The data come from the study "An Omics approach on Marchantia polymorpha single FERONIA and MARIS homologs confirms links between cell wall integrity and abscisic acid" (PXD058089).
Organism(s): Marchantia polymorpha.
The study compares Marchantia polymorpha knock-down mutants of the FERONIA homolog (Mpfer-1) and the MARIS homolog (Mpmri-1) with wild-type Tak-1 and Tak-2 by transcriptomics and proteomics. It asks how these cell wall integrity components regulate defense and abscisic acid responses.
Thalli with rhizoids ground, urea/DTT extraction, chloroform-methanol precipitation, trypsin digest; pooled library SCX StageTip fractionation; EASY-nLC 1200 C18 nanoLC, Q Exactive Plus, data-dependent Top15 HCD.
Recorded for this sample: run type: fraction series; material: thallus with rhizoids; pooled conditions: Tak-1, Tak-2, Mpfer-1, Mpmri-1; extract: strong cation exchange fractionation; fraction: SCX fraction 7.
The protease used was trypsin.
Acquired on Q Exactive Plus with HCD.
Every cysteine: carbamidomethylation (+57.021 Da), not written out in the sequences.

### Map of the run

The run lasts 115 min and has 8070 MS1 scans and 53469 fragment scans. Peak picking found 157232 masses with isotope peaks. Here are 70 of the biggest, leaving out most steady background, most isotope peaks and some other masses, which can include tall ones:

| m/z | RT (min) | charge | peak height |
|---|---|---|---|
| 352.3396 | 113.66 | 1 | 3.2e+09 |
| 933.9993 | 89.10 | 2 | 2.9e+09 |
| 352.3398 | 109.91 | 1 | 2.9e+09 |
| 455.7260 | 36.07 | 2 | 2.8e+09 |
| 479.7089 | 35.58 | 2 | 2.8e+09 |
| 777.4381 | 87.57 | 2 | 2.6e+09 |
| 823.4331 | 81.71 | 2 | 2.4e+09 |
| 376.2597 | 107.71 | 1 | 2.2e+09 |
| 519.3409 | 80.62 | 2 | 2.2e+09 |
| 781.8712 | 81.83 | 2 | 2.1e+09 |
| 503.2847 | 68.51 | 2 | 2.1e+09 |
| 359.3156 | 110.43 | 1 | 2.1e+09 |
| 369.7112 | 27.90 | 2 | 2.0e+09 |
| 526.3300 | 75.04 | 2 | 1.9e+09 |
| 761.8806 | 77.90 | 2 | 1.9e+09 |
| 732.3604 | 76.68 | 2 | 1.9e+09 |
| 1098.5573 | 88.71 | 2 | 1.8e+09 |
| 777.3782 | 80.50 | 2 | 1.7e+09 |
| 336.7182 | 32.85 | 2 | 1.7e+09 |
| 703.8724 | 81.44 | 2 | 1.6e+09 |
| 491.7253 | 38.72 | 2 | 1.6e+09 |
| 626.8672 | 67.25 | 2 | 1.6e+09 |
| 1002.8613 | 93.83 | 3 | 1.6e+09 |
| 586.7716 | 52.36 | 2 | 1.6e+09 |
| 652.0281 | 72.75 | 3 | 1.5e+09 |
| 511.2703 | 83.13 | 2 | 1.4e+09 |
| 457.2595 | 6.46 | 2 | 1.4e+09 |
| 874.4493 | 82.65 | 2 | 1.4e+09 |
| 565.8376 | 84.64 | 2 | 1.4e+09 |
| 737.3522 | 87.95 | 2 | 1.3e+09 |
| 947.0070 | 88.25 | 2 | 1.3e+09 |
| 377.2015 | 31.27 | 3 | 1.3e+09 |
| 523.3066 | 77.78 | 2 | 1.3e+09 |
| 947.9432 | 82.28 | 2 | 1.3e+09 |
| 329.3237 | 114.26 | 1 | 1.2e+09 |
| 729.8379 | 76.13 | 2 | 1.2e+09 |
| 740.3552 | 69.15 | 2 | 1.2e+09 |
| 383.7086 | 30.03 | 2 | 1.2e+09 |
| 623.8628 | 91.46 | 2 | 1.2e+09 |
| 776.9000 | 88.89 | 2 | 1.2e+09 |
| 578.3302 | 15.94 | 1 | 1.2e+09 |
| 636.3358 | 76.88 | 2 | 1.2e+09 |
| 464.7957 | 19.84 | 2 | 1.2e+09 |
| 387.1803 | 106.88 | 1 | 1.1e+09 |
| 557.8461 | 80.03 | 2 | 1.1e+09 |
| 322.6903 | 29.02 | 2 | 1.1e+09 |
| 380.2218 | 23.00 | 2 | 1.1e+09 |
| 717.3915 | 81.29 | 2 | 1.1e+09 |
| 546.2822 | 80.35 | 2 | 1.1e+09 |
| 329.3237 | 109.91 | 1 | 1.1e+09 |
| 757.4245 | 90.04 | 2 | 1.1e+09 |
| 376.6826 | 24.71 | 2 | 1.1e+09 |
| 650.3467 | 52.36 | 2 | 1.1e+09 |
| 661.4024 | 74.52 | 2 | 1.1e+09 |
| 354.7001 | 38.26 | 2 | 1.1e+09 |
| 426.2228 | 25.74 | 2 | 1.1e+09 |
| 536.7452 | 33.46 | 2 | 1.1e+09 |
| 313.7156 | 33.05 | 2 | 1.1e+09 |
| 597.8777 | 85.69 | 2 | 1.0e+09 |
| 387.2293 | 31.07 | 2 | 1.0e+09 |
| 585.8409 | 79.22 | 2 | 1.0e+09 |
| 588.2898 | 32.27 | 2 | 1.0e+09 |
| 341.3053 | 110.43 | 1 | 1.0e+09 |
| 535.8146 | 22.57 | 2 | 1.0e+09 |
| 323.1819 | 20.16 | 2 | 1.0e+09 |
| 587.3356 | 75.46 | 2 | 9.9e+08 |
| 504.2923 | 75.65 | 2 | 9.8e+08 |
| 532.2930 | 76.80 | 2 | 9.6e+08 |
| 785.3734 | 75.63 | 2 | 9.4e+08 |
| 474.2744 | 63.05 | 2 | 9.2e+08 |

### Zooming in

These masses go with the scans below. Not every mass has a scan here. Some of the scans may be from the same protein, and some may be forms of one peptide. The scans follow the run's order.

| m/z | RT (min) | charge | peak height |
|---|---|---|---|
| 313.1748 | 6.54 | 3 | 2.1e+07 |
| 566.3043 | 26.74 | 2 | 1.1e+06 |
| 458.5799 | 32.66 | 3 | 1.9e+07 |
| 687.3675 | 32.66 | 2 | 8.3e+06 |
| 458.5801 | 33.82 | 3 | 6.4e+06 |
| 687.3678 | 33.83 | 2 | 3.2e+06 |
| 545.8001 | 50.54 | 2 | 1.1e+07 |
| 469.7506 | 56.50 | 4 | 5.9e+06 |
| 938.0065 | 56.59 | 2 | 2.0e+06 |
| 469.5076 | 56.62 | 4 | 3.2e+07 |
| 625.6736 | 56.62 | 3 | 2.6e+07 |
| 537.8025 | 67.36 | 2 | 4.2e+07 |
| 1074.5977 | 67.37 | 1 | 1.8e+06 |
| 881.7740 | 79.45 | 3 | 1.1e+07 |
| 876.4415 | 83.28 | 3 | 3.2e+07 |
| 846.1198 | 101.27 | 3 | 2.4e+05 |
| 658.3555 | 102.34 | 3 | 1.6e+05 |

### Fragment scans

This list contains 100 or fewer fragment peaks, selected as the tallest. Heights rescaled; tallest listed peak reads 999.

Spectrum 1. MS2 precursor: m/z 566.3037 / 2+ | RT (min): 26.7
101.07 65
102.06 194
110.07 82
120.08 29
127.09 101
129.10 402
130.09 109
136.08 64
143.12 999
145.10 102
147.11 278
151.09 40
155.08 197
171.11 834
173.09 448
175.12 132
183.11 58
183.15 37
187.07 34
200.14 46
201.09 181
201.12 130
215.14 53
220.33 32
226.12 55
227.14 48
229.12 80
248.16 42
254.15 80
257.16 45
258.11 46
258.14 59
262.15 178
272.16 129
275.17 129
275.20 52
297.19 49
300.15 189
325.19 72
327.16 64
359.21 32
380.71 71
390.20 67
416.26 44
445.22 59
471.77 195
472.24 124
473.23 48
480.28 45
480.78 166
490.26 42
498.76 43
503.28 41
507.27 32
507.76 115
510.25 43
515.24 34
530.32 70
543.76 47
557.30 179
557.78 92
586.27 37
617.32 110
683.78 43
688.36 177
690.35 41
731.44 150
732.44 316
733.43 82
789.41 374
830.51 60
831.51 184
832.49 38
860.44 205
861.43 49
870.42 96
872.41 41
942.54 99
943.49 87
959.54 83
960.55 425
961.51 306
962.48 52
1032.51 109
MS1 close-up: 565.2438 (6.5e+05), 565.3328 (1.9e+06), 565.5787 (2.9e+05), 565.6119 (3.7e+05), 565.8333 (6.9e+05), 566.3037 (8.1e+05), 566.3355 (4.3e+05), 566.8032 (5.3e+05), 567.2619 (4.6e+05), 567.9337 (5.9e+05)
Candidates:
* VATATANLDQK	99%
From: Uncharacterized protein (AXG93_2619s1100, A0A176VMT4)
Ions assigned:
143.12  a2
171.11  b2
173.09  int. AT
129.10  y1-H2O
789.41  y7
147.11  y1
860.44  y8
155.08  int. AT-H2O
557.30  parent-H2O++
688.36  y6
201.12  int. LD-CO
272.16  b3
275.17  y2
472.24  y9-H2O++
507.76  y10-H2O++
617.32  y5
130.09  y1-NH3
145.10  int. AT-CO
557.78  parent-NH3++
254.15  b3-H2O
229.12  int. LD
325.19  b4-H2O
390.20  y3
101.07  immonium Q
258.14  y2-NH3
257.16  y2-H2O
503.28  y4

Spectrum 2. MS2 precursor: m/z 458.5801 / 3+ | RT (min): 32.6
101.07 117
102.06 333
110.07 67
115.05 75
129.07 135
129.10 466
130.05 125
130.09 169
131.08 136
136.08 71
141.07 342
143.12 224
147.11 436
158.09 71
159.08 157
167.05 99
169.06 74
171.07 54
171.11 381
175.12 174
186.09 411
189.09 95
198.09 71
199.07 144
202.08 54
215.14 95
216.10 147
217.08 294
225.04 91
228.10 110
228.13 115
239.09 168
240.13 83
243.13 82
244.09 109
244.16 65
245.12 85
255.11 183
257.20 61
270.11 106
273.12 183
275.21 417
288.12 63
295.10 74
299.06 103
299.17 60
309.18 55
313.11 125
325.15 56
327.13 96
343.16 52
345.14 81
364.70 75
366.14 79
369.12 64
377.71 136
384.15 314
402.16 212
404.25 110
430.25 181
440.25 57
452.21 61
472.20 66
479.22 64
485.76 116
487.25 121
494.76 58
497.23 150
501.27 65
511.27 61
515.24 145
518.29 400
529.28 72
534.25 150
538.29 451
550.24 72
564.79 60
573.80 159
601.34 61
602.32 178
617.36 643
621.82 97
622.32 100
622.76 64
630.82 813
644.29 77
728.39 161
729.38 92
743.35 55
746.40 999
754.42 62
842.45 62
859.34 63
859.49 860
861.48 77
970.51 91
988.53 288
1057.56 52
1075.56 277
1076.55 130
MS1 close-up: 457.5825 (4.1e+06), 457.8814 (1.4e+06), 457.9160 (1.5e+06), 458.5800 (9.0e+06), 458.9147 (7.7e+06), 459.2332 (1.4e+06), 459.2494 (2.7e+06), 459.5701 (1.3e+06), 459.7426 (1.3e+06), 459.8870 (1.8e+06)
Candidates:
* IGGASEIEVNEKK	99%
From: Uncharacterized protein (AXG93_2619s1100, A0A176VMT4)
Ions assigned:
746.40  y6
859.49  y7
630.82  y12++
617.36  y5
129.10  y1-H2O
538.29  y9++
147.11  y1
275.21  y2
186.09  int. GGA
518.29  y4
171.11  b2
141.07  int. AS-H2O
102.06  immonium E
217.08  int. SE
988.53  y8
1075.56  y9
143.12  a2
273.12  int. GGAS
430.25  y7++
602.32  y11++
130.09  y1-NH3
728.39  y6-H2O
573.80  y10++
159.08  int. AS
497.23  b6-H2O
216.10  int. GAS
515.24  b6
199.07  int. SE-H2O
131.08  int. AS-CO
129.07  int. GA
487.25  a6
101.07  int. GA-CO
485.76  y8-H2O++
228.13  b3
404.25  y3
244.09  int. NE
270.11  int. ASE-H2O
622.32  y12-H2O++ iso1
621.82  y12-H2O++
189.09  int. SE-CO
215.14  int. EI-CO
729.38  y6-NH3
970.51  y8-H2O
243.13  int. EI
345.14  int. GASE
364.70  y6-H2O++
115.05  int. GG
529.28  y9-H2O++
198.09  int. GAS-H2O
472.20  int. EVNE
501.27  y4-NH3
288.12  int. ASE
842.45  y7-NH3
257.20  y2-H2O
564.79  y10-H2O++
299.17  b4
494.76  y8++
325.15  int. EVN-H2O
309.18  y5++
343.16  int. EVN
1057.56  y9-H2O

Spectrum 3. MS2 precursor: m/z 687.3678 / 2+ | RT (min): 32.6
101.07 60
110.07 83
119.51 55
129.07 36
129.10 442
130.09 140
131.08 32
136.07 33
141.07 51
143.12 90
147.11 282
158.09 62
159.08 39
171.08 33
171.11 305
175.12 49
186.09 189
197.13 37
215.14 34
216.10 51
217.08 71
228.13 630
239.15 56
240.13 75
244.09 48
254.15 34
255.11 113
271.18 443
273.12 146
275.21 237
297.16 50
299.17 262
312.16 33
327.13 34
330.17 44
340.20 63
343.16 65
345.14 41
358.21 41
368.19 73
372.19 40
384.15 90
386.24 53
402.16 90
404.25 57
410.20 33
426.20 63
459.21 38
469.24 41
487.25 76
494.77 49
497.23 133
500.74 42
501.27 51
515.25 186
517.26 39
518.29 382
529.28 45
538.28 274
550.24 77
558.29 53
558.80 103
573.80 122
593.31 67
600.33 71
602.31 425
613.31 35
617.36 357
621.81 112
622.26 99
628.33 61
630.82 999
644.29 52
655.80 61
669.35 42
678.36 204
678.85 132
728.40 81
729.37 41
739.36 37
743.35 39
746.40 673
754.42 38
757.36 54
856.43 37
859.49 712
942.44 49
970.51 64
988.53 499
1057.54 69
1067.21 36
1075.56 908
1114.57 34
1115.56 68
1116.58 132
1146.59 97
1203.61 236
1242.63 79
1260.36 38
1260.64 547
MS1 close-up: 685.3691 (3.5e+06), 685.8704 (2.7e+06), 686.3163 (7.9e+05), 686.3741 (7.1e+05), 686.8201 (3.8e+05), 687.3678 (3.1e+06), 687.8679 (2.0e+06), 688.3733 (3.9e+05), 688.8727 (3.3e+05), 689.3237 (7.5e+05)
Same neutral mass as scan 2, in a different charge state and at about the same time. The peaks in common include scan 2's y7, y8, y8++, y9, y9++, y10++, y11++ and y12++.
Candidates:
* IGGASEIEVNEKK	99%
From: Uncharacterized protein (AXG93_2619s1100, A0A176VMT4)
Ions assigned:
630.82  y12++
1075.56  y9
859.49  y7
746.40  y6
228.13  b3
1260.64  y12
988.53  y8
271.18  a4
129.10  y1-H2O
602.31  y11++
518.29  y4
617.36  y5
171.11  b2
147.11  y1
538.28  y9++
299.17  b4
275.21  y2
1203.61  y11
678.36  parent-H2O++
186.09  int. GGA
515.25  b6
273.12  int. GGAS
130.09  y1-NH3
497.23  b6-H2O
678.85  parent-NH3++
573.80  y10++
1146.59  y10
143.12  a2
728.40  y6-H2O
1242.63  y12-H2O
487.25  a6
368.19  b5-H2O
217.08  int. SE
600.33  y5-NH3
1057.54  y9-H2O
593.31  y11-H2O++
343.16  int. EVN
628.33  b7
101.07  int. GA-CO
404.25  y3
141.07  int. AS-H2O
216.10  int. GAS
501.27  y4-NH3
494.77  y8++
244.09  int. NE
529.28  y9-H2O++
330.17  int. SEI
729.37  y6-NH3
345.14  int. GASE
372.19  int. NEK
159.08  int. AS
459.21  int. SEIE
739.36  b8-H2O
129.07  int. GA
312.16  int. SEI-H2O
131.08  int. AS-CO

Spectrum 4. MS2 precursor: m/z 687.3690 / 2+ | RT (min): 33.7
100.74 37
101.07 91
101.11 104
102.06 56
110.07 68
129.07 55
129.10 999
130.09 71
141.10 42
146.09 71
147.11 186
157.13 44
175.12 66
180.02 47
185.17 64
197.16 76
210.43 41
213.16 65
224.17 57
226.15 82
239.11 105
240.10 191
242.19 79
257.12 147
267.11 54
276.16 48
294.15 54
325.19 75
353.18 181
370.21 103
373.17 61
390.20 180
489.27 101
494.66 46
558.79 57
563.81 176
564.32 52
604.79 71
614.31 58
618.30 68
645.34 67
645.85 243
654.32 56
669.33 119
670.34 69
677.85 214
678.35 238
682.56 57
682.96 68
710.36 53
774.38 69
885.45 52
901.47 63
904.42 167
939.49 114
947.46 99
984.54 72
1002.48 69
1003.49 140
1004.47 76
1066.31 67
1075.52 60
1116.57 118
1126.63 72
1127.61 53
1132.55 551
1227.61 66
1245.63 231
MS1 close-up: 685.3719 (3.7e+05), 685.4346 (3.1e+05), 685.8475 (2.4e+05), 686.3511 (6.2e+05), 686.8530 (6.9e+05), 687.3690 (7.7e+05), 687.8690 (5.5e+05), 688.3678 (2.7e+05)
Candidates:
* KIGGASEIEVNEK	99%
From: Uncharacterized protein (AXG93_2619s1100, A0A176VMT4)
Ions assigned:
129.10  y1-H2O
1132.55  y11
678.35  parent-H2O++
1245.63  y12
147.11  y1
390.20  y3
101.11  a1
370.21  b8-NH3++
489.27  y4
947.46  y8
242.19  b2
984.54  b10
130.09  y1-NH3
618.30  y5
1227.61  b12
373.17  y3-NH3
1075.52  y10
614.31  b12++
224.17  b2-H2O
102.06  immonium E
885.45  b9
276.16  y2

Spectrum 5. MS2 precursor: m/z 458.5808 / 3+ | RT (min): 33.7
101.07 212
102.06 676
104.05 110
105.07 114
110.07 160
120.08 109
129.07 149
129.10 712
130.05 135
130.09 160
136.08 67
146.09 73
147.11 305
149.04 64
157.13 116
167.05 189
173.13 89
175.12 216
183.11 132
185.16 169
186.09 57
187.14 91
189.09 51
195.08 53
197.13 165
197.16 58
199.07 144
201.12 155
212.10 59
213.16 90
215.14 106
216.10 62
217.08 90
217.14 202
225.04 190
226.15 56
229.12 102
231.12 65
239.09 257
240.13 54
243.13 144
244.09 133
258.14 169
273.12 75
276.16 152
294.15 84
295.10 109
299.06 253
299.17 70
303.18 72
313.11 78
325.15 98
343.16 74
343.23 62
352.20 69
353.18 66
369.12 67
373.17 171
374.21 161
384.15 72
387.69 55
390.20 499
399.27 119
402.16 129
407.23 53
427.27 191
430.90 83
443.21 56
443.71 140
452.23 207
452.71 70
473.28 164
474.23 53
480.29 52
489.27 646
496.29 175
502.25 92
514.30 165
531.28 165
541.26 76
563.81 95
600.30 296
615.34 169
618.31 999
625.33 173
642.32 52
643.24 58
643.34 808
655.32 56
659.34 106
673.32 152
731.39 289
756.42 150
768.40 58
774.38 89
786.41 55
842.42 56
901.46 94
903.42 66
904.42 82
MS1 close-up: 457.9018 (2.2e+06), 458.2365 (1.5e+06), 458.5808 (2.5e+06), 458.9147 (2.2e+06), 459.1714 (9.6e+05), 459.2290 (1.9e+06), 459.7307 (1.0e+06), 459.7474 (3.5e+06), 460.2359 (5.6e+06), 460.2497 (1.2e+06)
Same neutral mass as scan 4, in a different charge state and at about the same time. Recurring here: that scan's y1, y2, y3, y4 and y5.
Candidates:
* KIGGASEIEVNEK	99%
From: Uncharacterized protein (AXG93_2619s1100, A0A176VMT4)
Ions assigned:
618.31  y5
643.34  b7
129.10  y1-H2O
102.06  immonium E
489.27  y4
390.20  y3
147.11  y1
600.30  y5-H2O
731.39  y6
427.27  b5
496.29  b6-H2O
625.33  b7-H2O
373.17  y3-NH3
258.14  y2-H2O
615.34  a7
514.30  b6
130.09  y1-NH3
276.16  y2
756.42  b8
399.27  a5
325.15  int. EVN-H2O
273.12  int. GGAS
343.16  int. EVN
299.17  int. IGGA
216.10  int. GAS
186.09  int. GGA
842.42  y7-H2O
474.23  y8++

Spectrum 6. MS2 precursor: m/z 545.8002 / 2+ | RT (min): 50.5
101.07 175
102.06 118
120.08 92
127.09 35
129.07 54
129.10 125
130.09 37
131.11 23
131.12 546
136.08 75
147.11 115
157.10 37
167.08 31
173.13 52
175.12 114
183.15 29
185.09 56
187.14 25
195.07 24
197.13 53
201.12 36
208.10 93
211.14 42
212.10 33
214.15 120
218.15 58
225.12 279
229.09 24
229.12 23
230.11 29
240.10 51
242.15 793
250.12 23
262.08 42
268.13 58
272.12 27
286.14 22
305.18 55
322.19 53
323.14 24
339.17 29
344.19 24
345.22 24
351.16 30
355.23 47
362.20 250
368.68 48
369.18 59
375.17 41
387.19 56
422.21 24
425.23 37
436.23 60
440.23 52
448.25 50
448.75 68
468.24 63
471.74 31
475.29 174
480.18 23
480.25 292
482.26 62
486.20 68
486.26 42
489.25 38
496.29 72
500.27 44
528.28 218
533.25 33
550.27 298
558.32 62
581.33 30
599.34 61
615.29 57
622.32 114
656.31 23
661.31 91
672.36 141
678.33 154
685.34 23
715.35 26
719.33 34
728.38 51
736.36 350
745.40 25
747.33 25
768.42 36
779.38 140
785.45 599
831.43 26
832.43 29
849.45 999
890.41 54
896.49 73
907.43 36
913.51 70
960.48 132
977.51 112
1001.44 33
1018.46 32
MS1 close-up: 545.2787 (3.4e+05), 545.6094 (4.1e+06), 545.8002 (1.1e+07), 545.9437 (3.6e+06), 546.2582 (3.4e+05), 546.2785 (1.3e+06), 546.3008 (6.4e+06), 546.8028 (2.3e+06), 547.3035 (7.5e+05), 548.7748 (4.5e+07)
Candidates:
* IQLNM(ox)LGSAK	99%
From: Uncharacterized protein (AXG93_2619s1100, A0A176VMT4)
Ions assigned:
849.45  y8
242.15  b2
785.45  y8-CH4SO
736.36  y7
480.25  y9-H2O++
225.12  b2-NH3
362.20  y4
101.07  immonium Q
475.29  y5
672.36  y7-CH4SO
960.48  y9-NH3
129.10  y1-H2O
214.15  a2
147.11  y1
622.32  y6
977.51  y9
913.51  y9-CH4SO
558.32  y6-CH4SO
218.15  y2
305.18  y3
368.68  y7++
355.23  b3
262.08  int. NM(ox)
375.17  int. LNM(ox)
489.25  y9++
130.09  y1-NH3
425.23  y8++
201.12  y2-NH3
719.33  y7-NH3
344.19  y4-H2O
Likely interfering peptide: IPSTTVEQTQNNFR/3 at m/z 545.61, with y1 175.12, b2 211.14, y2 322.19, y3 436.23, b5 500.27, y4 550.27, b6 599.34, y5 678.33, b7 728.38, y6 779.38

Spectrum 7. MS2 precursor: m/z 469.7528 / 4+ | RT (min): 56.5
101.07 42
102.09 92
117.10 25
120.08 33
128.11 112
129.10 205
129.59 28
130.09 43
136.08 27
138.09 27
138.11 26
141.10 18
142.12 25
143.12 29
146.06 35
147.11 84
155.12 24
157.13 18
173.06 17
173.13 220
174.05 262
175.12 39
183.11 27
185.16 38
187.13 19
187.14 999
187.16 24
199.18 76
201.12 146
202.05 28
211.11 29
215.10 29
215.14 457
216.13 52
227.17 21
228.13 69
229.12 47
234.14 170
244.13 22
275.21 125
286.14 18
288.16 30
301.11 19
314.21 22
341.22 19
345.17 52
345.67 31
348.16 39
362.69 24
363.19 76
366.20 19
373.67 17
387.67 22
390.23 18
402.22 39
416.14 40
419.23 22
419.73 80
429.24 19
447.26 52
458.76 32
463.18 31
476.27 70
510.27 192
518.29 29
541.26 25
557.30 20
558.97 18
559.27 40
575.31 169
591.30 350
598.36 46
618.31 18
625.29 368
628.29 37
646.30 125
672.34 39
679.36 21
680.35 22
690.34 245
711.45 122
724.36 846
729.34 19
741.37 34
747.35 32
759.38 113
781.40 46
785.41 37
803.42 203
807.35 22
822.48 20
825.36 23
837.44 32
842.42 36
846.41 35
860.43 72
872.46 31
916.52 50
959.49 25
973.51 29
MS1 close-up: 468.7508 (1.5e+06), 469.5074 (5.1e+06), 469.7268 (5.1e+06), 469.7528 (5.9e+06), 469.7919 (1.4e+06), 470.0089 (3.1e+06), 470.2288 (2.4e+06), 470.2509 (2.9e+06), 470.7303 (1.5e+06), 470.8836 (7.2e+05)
Candidates:
* VTISKDDSIILDGAGDKK isolated at M+1	90%
From: Uncharacterized protein (AXG93_2619s1100, A0A176VMT4)
Ions assigned:
690.34  y7
173.13  a2
129.10  y1-H2O
803.42  y8
575.31  y6
201.12  b2
275.21  y2
759.38  b7
147.11  y1
447.26  y4
916.52  y9
781.40  y15++
130.09  y1-NH3
672.34  y7-H2O
402.22  y8++
785.41  y8-H2O
846.41  b8
741.37  b7-H2O
458.76  y9++
345.67  y7++
288.16  y6++
518.29  y5
129.59  y2-NH3++
183.11  b2-H2O
138.11  y2++
959.49  b9
314.21  b3
679.36  b13++
557.30  y6-H2O
429.24  y4-H2O
301.11  int. DGAG
558.97  y16+++
286.14  int. LDG
390.23  y3

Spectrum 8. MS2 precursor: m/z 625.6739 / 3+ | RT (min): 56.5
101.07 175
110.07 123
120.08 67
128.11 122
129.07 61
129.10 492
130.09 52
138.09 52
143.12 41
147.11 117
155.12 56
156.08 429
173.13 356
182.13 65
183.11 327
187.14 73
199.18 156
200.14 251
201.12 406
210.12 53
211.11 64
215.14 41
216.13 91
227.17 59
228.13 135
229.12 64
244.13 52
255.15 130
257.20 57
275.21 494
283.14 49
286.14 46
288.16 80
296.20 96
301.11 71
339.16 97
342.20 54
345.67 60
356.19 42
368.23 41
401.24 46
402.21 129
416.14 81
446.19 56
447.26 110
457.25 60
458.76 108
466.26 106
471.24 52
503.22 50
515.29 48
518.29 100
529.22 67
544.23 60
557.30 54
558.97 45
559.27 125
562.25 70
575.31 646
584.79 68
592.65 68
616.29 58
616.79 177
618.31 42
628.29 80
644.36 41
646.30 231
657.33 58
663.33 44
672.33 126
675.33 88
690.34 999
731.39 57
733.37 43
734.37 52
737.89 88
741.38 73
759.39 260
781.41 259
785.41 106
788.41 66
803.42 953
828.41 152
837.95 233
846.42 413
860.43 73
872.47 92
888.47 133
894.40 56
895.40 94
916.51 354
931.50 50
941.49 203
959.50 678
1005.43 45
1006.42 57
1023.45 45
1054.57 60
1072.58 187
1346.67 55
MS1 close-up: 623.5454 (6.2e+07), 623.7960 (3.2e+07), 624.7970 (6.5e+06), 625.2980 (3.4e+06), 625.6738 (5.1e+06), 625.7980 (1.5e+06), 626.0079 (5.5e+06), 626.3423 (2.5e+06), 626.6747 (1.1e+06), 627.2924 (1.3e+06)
Candidates:
* VTISKDDSIILDGAGDKK	99%
From: Uncharacterized protein (AXG93_2619s1100, A0A176VMT4)
Ions assigned:
690.34  y7
803.42  y8
959.50  b9
575.31  y6
275.21  y2
129.10  y1-H2O
846.42  b8
201.12  b2
173.13  a2
916.51  y9
183.11  b2-H2O
759.39  b7
781.41  y15++
837.95  y16++
941.49  b9-H2O
1072.58  b10
101.07  int. GA-CO
199.18  int. II-CO
828.41  b8-H2O
888.47  y17++
402.21  y8++
672.33  y7-H2O
147.11  y1
458.76  y9++
785.41  y8-H2O
518.29  y5
296.20  b3-H2O
216.13  int. SK
737.89  y14++
288.16  y6++
741.38  b7-H2O
187.14  int. TI-CO
301.11  int. DGAG
592.65  y17+++
229.12  int. LD
129.07  int. GA
1054.57  b10-H2O
345.67  y7++
227.17  int. II
257.20  y2-H2O
731.39  a7
446.19  int. SKDD
1346.67  y13
342.20  int. ILD
557.30  y6-H2O
244.13  int. KD
471.24  b9-H2O++
130.09  y1-NH3
515.29  y10++
286.14  int. LDG
401.24  b4
558.97  y16+++
215.14  int. TI
644.36  b6

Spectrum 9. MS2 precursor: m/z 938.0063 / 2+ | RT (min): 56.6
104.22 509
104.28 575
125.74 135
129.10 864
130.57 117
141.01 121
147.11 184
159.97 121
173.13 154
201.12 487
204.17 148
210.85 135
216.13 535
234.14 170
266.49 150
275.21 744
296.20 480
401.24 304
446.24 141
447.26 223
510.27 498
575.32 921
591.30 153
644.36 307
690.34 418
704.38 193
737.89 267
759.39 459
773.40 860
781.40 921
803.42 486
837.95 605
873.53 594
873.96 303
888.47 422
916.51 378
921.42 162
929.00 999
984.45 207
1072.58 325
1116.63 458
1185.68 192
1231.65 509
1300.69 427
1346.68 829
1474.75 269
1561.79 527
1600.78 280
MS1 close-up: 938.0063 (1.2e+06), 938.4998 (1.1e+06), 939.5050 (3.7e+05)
Same neutral mass as scan 8, at another charge and at about the same time. Shared peaks include that scan's y7, y8, y9, y13, y14++, y15++, y16++ and y17++.
Candidates:
* VTISKDDSIILDGAGDKK	99%
From: Uncharacterized protein (AXG93_2619s1100, A0A176VMT4)
Ions assigned:
929.00  parent-H2O++
575.32  y6
781.40  y15++
129.10  y1-H2O
1346.68  y13
275.21  y2
837.95  y16++
216.13  int. SK
1561.79  y15
1231.65  y12
201.12  b2
803.42  y8
296.20  b3-H2O
759.39  b7
1116.63  y11
1300.69  b12
888.47  y17++
690.34  y7
916.51  y9
1072.58  b10
644.36  b6
401.24  b4
1600.78  b16
1474.75  y14
737.89  y14++
447.26  y4
1185.68  b11
147.11  y1
173.13  a2

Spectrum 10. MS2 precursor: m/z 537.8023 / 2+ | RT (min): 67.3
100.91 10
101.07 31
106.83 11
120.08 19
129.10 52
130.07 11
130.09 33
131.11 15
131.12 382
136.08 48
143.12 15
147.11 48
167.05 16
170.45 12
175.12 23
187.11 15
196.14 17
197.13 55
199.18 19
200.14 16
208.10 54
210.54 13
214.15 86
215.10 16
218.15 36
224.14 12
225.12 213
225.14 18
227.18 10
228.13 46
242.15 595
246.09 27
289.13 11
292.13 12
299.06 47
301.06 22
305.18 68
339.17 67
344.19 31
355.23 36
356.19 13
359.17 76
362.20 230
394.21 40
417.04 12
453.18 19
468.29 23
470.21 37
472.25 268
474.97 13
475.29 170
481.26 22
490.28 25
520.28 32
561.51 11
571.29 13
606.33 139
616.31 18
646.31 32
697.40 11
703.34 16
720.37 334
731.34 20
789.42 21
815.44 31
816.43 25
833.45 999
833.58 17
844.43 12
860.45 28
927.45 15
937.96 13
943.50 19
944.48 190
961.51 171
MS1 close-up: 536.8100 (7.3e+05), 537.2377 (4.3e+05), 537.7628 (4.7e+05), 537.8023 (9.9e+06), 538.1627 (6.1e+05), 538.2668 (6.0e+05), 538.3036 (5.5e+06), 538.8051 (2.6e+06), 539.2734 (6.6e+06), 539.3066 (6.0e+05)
Compared with scan 6, the neutral mass is about 16.00 Da lighter. Recurring here: scan 6's b2, b3, y1, y2, y3, y4 and y5. Moved by the same mass, divided by the ion's charge: that scan's y6 to 606.33, y7 to 720.37, y8 to 833.45, y9 to 961.51, y9++ to 481.26.
Candidates:
* IQLNMLGSAK	99%
From: Uncharacterized protein (AXG93_2619s1100, A0A176VMT4)
Ions assigned:
833.45  y8
242.15  b2
720.37  y7
472.25  y9-H2O++
362.20  y4
225.12  b2-NH3
944.48  y9-NH3
961.51  y9
475.29  y5
606.33  y6
214.15  a2
359.17  int. LNM
305.18  y3
129.10  y1-H2O
147.11  y1
228.13  int. LN
355.23  b3
218.15  y2
130.09  y1-NH3
344.19  y4-H2O
101.07  immonium Q
815.44  y8-H2O
246.09  int. NM
816.43  y8-NH3
481.26  y9++
943.50  y9-H2O
200.14  y2-H2O
703.34  y7-NH3
356.19  int. QLN
224.14  b2-H2O

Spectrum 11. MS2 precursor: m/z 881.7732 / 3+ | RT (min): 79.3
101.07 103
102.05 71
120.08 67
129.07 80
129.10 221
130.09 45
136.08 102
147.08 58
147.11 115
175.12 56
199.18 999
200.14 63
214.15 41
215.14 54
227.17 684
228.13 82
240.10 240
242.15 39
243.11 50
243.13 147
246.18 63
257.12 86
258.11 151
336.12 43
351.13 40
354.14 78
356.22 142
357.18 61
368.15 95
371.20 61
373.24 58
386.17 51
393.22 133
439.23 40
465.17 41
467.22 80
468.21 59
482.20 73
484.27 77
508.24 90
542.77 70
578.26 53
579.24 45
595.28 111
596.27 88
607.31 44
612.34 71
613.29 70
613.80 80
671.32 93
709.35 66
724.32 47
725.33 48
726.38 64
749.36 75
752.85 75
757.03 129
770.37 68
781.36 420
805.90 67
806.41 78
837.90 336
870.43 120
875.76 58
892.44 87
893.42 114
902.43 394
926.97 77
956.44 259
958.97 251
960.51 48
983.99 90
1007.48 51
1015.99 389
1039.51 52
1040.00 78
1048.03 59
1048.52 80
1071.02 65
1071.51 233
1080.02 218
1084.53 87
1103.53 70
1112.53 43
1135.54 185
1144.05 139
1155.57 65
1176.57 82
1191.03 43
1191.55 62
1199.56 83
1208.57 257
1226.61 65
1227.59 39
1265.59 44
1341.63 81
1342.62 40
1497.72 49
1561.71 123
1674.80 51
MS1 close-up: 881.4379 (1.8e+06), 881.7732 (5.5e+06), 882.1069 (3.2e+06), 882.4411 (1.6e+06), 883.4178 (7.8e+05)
Candidates:
* LLEQQNLEIGYDAAKGEYVDM(ox)VK isolated at M+1	99%
From: Uncharacterized protein (AXG93_2619s1100, A0A176VMT4)
Ions assigned:
199.18  a2
227.17  b2
781.36  y14++
902.43  y16++
1015.99  y18++
837.90  y15++
956.44  y8
1208.57  y21++
958.97  y17++
240.10  int. EQ-H2O
1071.51  y19-NH3++
129.10  y1-H2O
1080.02  y19++
1135.54  y20-NH3++
258.11  int. EQ
243.13  int. LE
356.22  b3
1144.05  y20++
393.22  y3
1561.71  y14
870.43  y16-CH4SO++
147.11  y1
893.42  y16-H2O++
101.07  immonium Q
136.08  immonium Y
368.15  int. EQQ-H2O
671.32  y12++
508.24  y4
983.99  y18-CH4SO++
892.44  y8-CH4SO
1084.53  y9
257.12  int. QQ
1199.56  y21-H2O++
1176.57  y21-CH4SO++
228.13  int. NL
1341.63  y12
613.80  y11++
926.97  y17-CH4SO++
484.27  b4
752.85  y13++
749.36  y14-CH4SO++
102.05  immonium E
612.34  b5
542.77  y9++
770.37  y6
709.35  b6-NH3
1226.61  y11
1155.57  y10
1071.02  y19-H2O++
726.38  b6
246.18  y2
200.14  int. AK
357.18  int. NLE
875.76  parent-NH3+++
215.14  int. LE-CO
1007.48  y18-NH3++
1674.80  y15
386.17  int. EQQ
243.11  int. QN
1497.72  y14-CH4SO
130.09  y1-NH3
607.31  y5
336.12  int. GYD

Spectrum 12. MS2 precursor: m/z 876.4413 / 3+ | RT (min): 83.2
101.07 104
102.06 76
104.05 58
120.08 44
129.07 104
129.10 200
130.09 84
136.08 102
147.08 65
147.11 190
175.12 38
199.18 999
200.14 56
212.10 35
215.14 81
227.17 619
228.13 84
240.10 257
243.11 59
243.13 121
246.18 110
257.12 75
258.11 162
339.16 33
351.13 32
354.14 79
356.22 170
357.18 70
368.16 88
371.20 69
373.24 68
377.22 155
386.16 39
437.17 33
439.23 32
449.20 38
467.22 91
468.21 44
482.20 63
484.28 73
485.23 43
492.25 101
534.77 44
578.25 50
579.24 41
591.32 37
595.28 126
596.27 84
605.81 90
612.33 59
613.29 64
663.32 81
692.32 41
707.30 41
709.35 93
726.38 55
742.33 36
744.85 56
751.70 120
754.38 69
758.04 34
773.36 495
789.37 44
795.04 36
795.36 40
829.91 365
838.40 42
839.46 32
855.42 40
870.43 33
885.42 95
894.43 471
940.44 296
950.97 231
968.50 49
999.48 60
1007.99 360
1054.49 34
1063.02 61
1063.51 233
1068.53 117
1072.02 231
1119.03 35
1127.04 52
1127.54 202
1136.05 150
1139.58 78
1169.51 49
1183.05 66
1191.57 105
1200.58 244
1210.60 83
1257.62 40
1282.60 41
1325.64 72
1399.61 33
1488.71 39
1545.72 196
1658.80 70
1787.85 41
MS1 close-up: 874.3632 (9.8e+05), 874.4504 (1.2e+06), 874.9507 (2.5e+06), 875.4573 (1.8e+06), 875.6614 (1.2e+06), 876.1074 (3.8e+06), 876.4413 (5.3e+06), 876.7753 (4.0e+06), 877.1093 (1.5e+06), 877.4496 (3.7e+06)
Candidates:
* LLEQQNLEIGYDAAKGEYVDMVK isolated at M+1	99%
From: Uncharacterized protein (AXG93_2619s1100, A0A176VMT4)
Ions assigned:
199.18  a2
227.17  b2
773.36  y14++
894.43  y16++
829.91  y15++
1007.99  y18++
940.44  y8
240.10  int. EQ-H2O
1200.58  y21++
1063.51  y19-NH3++
950.97  y17++
1072.02  y19++
1127.54  y20-NH3++
129.10  y1-H2O
1545.72  y14
147.11  y1
356.22  b3
258.11  int. EQ
377.22  y3
1136.05  y20++
243.13  int. LE
1068.53  y9
246.18  y2
1191.57  y21-H2O++
101.07  immonium Q
136.08  immonium Y
492.25  y4
885.42  y16-H2O++
709.35  b6-NH3
605.81  y11++
368.16  int. EQQ-H2O
228.13  int. NL
130.09  y1-NH3
1210.60  y11
663.32  y12++
215.14  int. LE-CO
1139.58  y10
102.06  immonium E
257.12  int. QQ
484.28  b4
1325.64  y12
357.18  int. NLE
1658.80  y15
754.38  y6
1063.02  y19-H2O++
999.48  y18-NH3++
612.33  b5
243.11  int. QN
104.05  immonium M
744.85  y13++
200.14  int. AK
726.38  b6
1127.04  y20-H2O++
968.50  b8
534.77  y9++
1787.85  y16
386.16  int. EQQ
1488.71  y13
449.20  int. IGYD
591.32  y5
339.16  int. NLE-H2O
870.43  parent-NH3+++
839.46  b7

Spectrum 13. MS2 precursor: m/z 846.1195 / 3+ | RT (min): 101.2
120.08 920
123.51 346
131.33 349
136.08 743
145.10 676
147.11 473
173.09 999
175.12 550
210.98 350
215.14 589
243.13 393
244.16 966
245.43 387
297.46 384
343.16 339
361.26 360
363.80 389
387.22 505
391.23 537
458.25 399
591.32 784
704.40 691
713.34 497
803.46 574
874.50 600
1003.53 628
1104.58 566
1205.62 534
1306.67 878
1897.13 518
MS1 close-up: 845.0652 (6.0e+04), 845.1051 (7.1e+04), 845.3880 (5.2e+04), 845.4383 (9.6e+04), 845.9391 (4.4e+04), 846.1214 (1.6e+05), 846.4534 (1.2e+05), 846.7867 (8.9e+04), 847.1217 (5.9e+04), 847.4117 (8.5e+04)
Candidates:
* TALTDAASVSSLLTTTEAVIAEFPK	99%
From: Uncharacterized protein (AXG93_2619s1100, A0A176VMT4)
Ions assigned:
173.09  b2
244.16  y2
120.08  immonium F
1306.67  y12
591.32  y5
704.40  y6
145.10  a2
1003.53  y9
874.50  y8
215.14  int. LT
803.46  y7
1104.58  y10
391.23  y3
1205.62  y11
387.22  b4
713.34  b8-H2O
147.11  y1

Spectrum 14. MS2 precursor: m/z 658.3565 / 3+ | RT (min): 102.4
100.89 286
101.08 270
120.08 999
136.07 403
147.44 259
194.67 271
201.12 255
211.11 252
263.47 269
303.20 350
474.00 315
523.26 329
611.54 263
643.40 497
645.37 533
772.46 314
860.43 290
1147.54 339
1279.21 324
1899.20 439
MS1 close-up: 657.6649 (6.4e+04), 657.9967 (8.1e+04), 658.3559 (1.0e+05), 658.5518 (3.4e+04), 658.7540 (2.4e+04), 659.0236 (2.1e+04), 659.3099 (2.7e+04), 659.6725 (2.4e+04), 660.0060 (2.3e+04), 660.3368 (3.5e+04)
Candidates:
* MPAFTIAQNAGVEGAVIVGK	60%
* something else	40%
From: Uncharacterized protein (AXG93_2619s1100, A0A176VMT4), if the peptide is right
Ions assigned:
120.08  immonium F
303.20  y3
772.46  y8
860.43  b8

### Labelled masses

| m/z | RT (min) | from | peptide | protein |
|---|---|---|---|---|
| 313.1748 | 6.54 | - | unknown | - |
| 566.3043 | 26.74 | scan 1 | VATATANLDQK | Uncharacterized protein (A0A176VMT4) |
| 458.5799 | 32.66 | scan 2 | IGGASEIEVNEKK | Uncharacterized protein (A0A176VMT4) |
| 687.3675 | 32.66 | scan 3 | IGGASEIEVNEKK | Uncharacterized protein (A0A176VMT4) |
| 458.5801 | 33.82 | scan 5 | KIGGASEIEVNEK | Uncharacterized protein (A0A176VMT4) |
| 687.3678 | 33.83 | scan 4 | KIGGASEIEVNEK | Uncharacterized protein (A0A176VMT4) |
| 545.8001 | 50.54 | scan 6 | IQLNM(ox)LGSAK | Uncharacterized protein (A0A176VMT4) |
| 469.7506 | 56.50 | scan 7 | VTISKDDSIILDGAGDKK isolated at M+1 | Uncharacterized protein (A0A176VMT4) |
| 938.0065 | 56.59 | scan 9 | VTISKDDSIILDGAGDKK | Uncharacterized protein (A0A176VMT4) |
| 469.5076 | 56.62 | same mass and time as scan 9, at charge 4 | VTISKDDSIILDGAGDKK | Uncharacterized protein (A0A176VMT4) |
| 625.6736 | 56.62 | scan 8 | VTISKDDSIILDGAGDKK | Uncharacterized protein (A0A176VMT4) |
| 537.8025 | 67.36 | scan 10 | IQLNMLGSAK | Uncharacterized protein (A0A176VMT4) |
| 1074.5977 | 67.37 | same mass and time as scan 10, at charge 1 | IQLNMLGSAK | Uncharacterized protein (A0A176VMT4) |
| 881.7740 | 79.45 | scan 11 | LLEQQNLEIGYDAAKGEYVDM(ox)VK isolated at M+1 | Uncharacterized protein (A0A176VMT4) |
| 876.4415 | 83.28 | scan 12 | LLEQQNLEIGYDAAKGEYVDMVK isolated at M+1 | Uncharacterized protein (A0A176VMT4) |
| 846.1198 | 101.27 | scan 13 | TALTDAASVSSLLTTTEAVIAEFPK | Uncharacterized protein (A0A176VMT4) |
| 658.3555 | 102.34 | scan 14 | MPAFTIAQNAGVEGAVIVGK (uncertain) | Uncharacterized protein (A0A176VMT4), if the peptide is right |

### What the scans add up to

- Scans 1, 2, 3, 4, 5, 6, 7, 8, 9, 10, 11, 12 and 13: 7 peptides of Uncharacterized protein (AXG93_2619s1100, A0A176VMT4). These scans cover residues 345-354, 356-373, 413-426, 462-472, 504-526 and 538-562 of its 600 residues. Scan 14 may belong here too.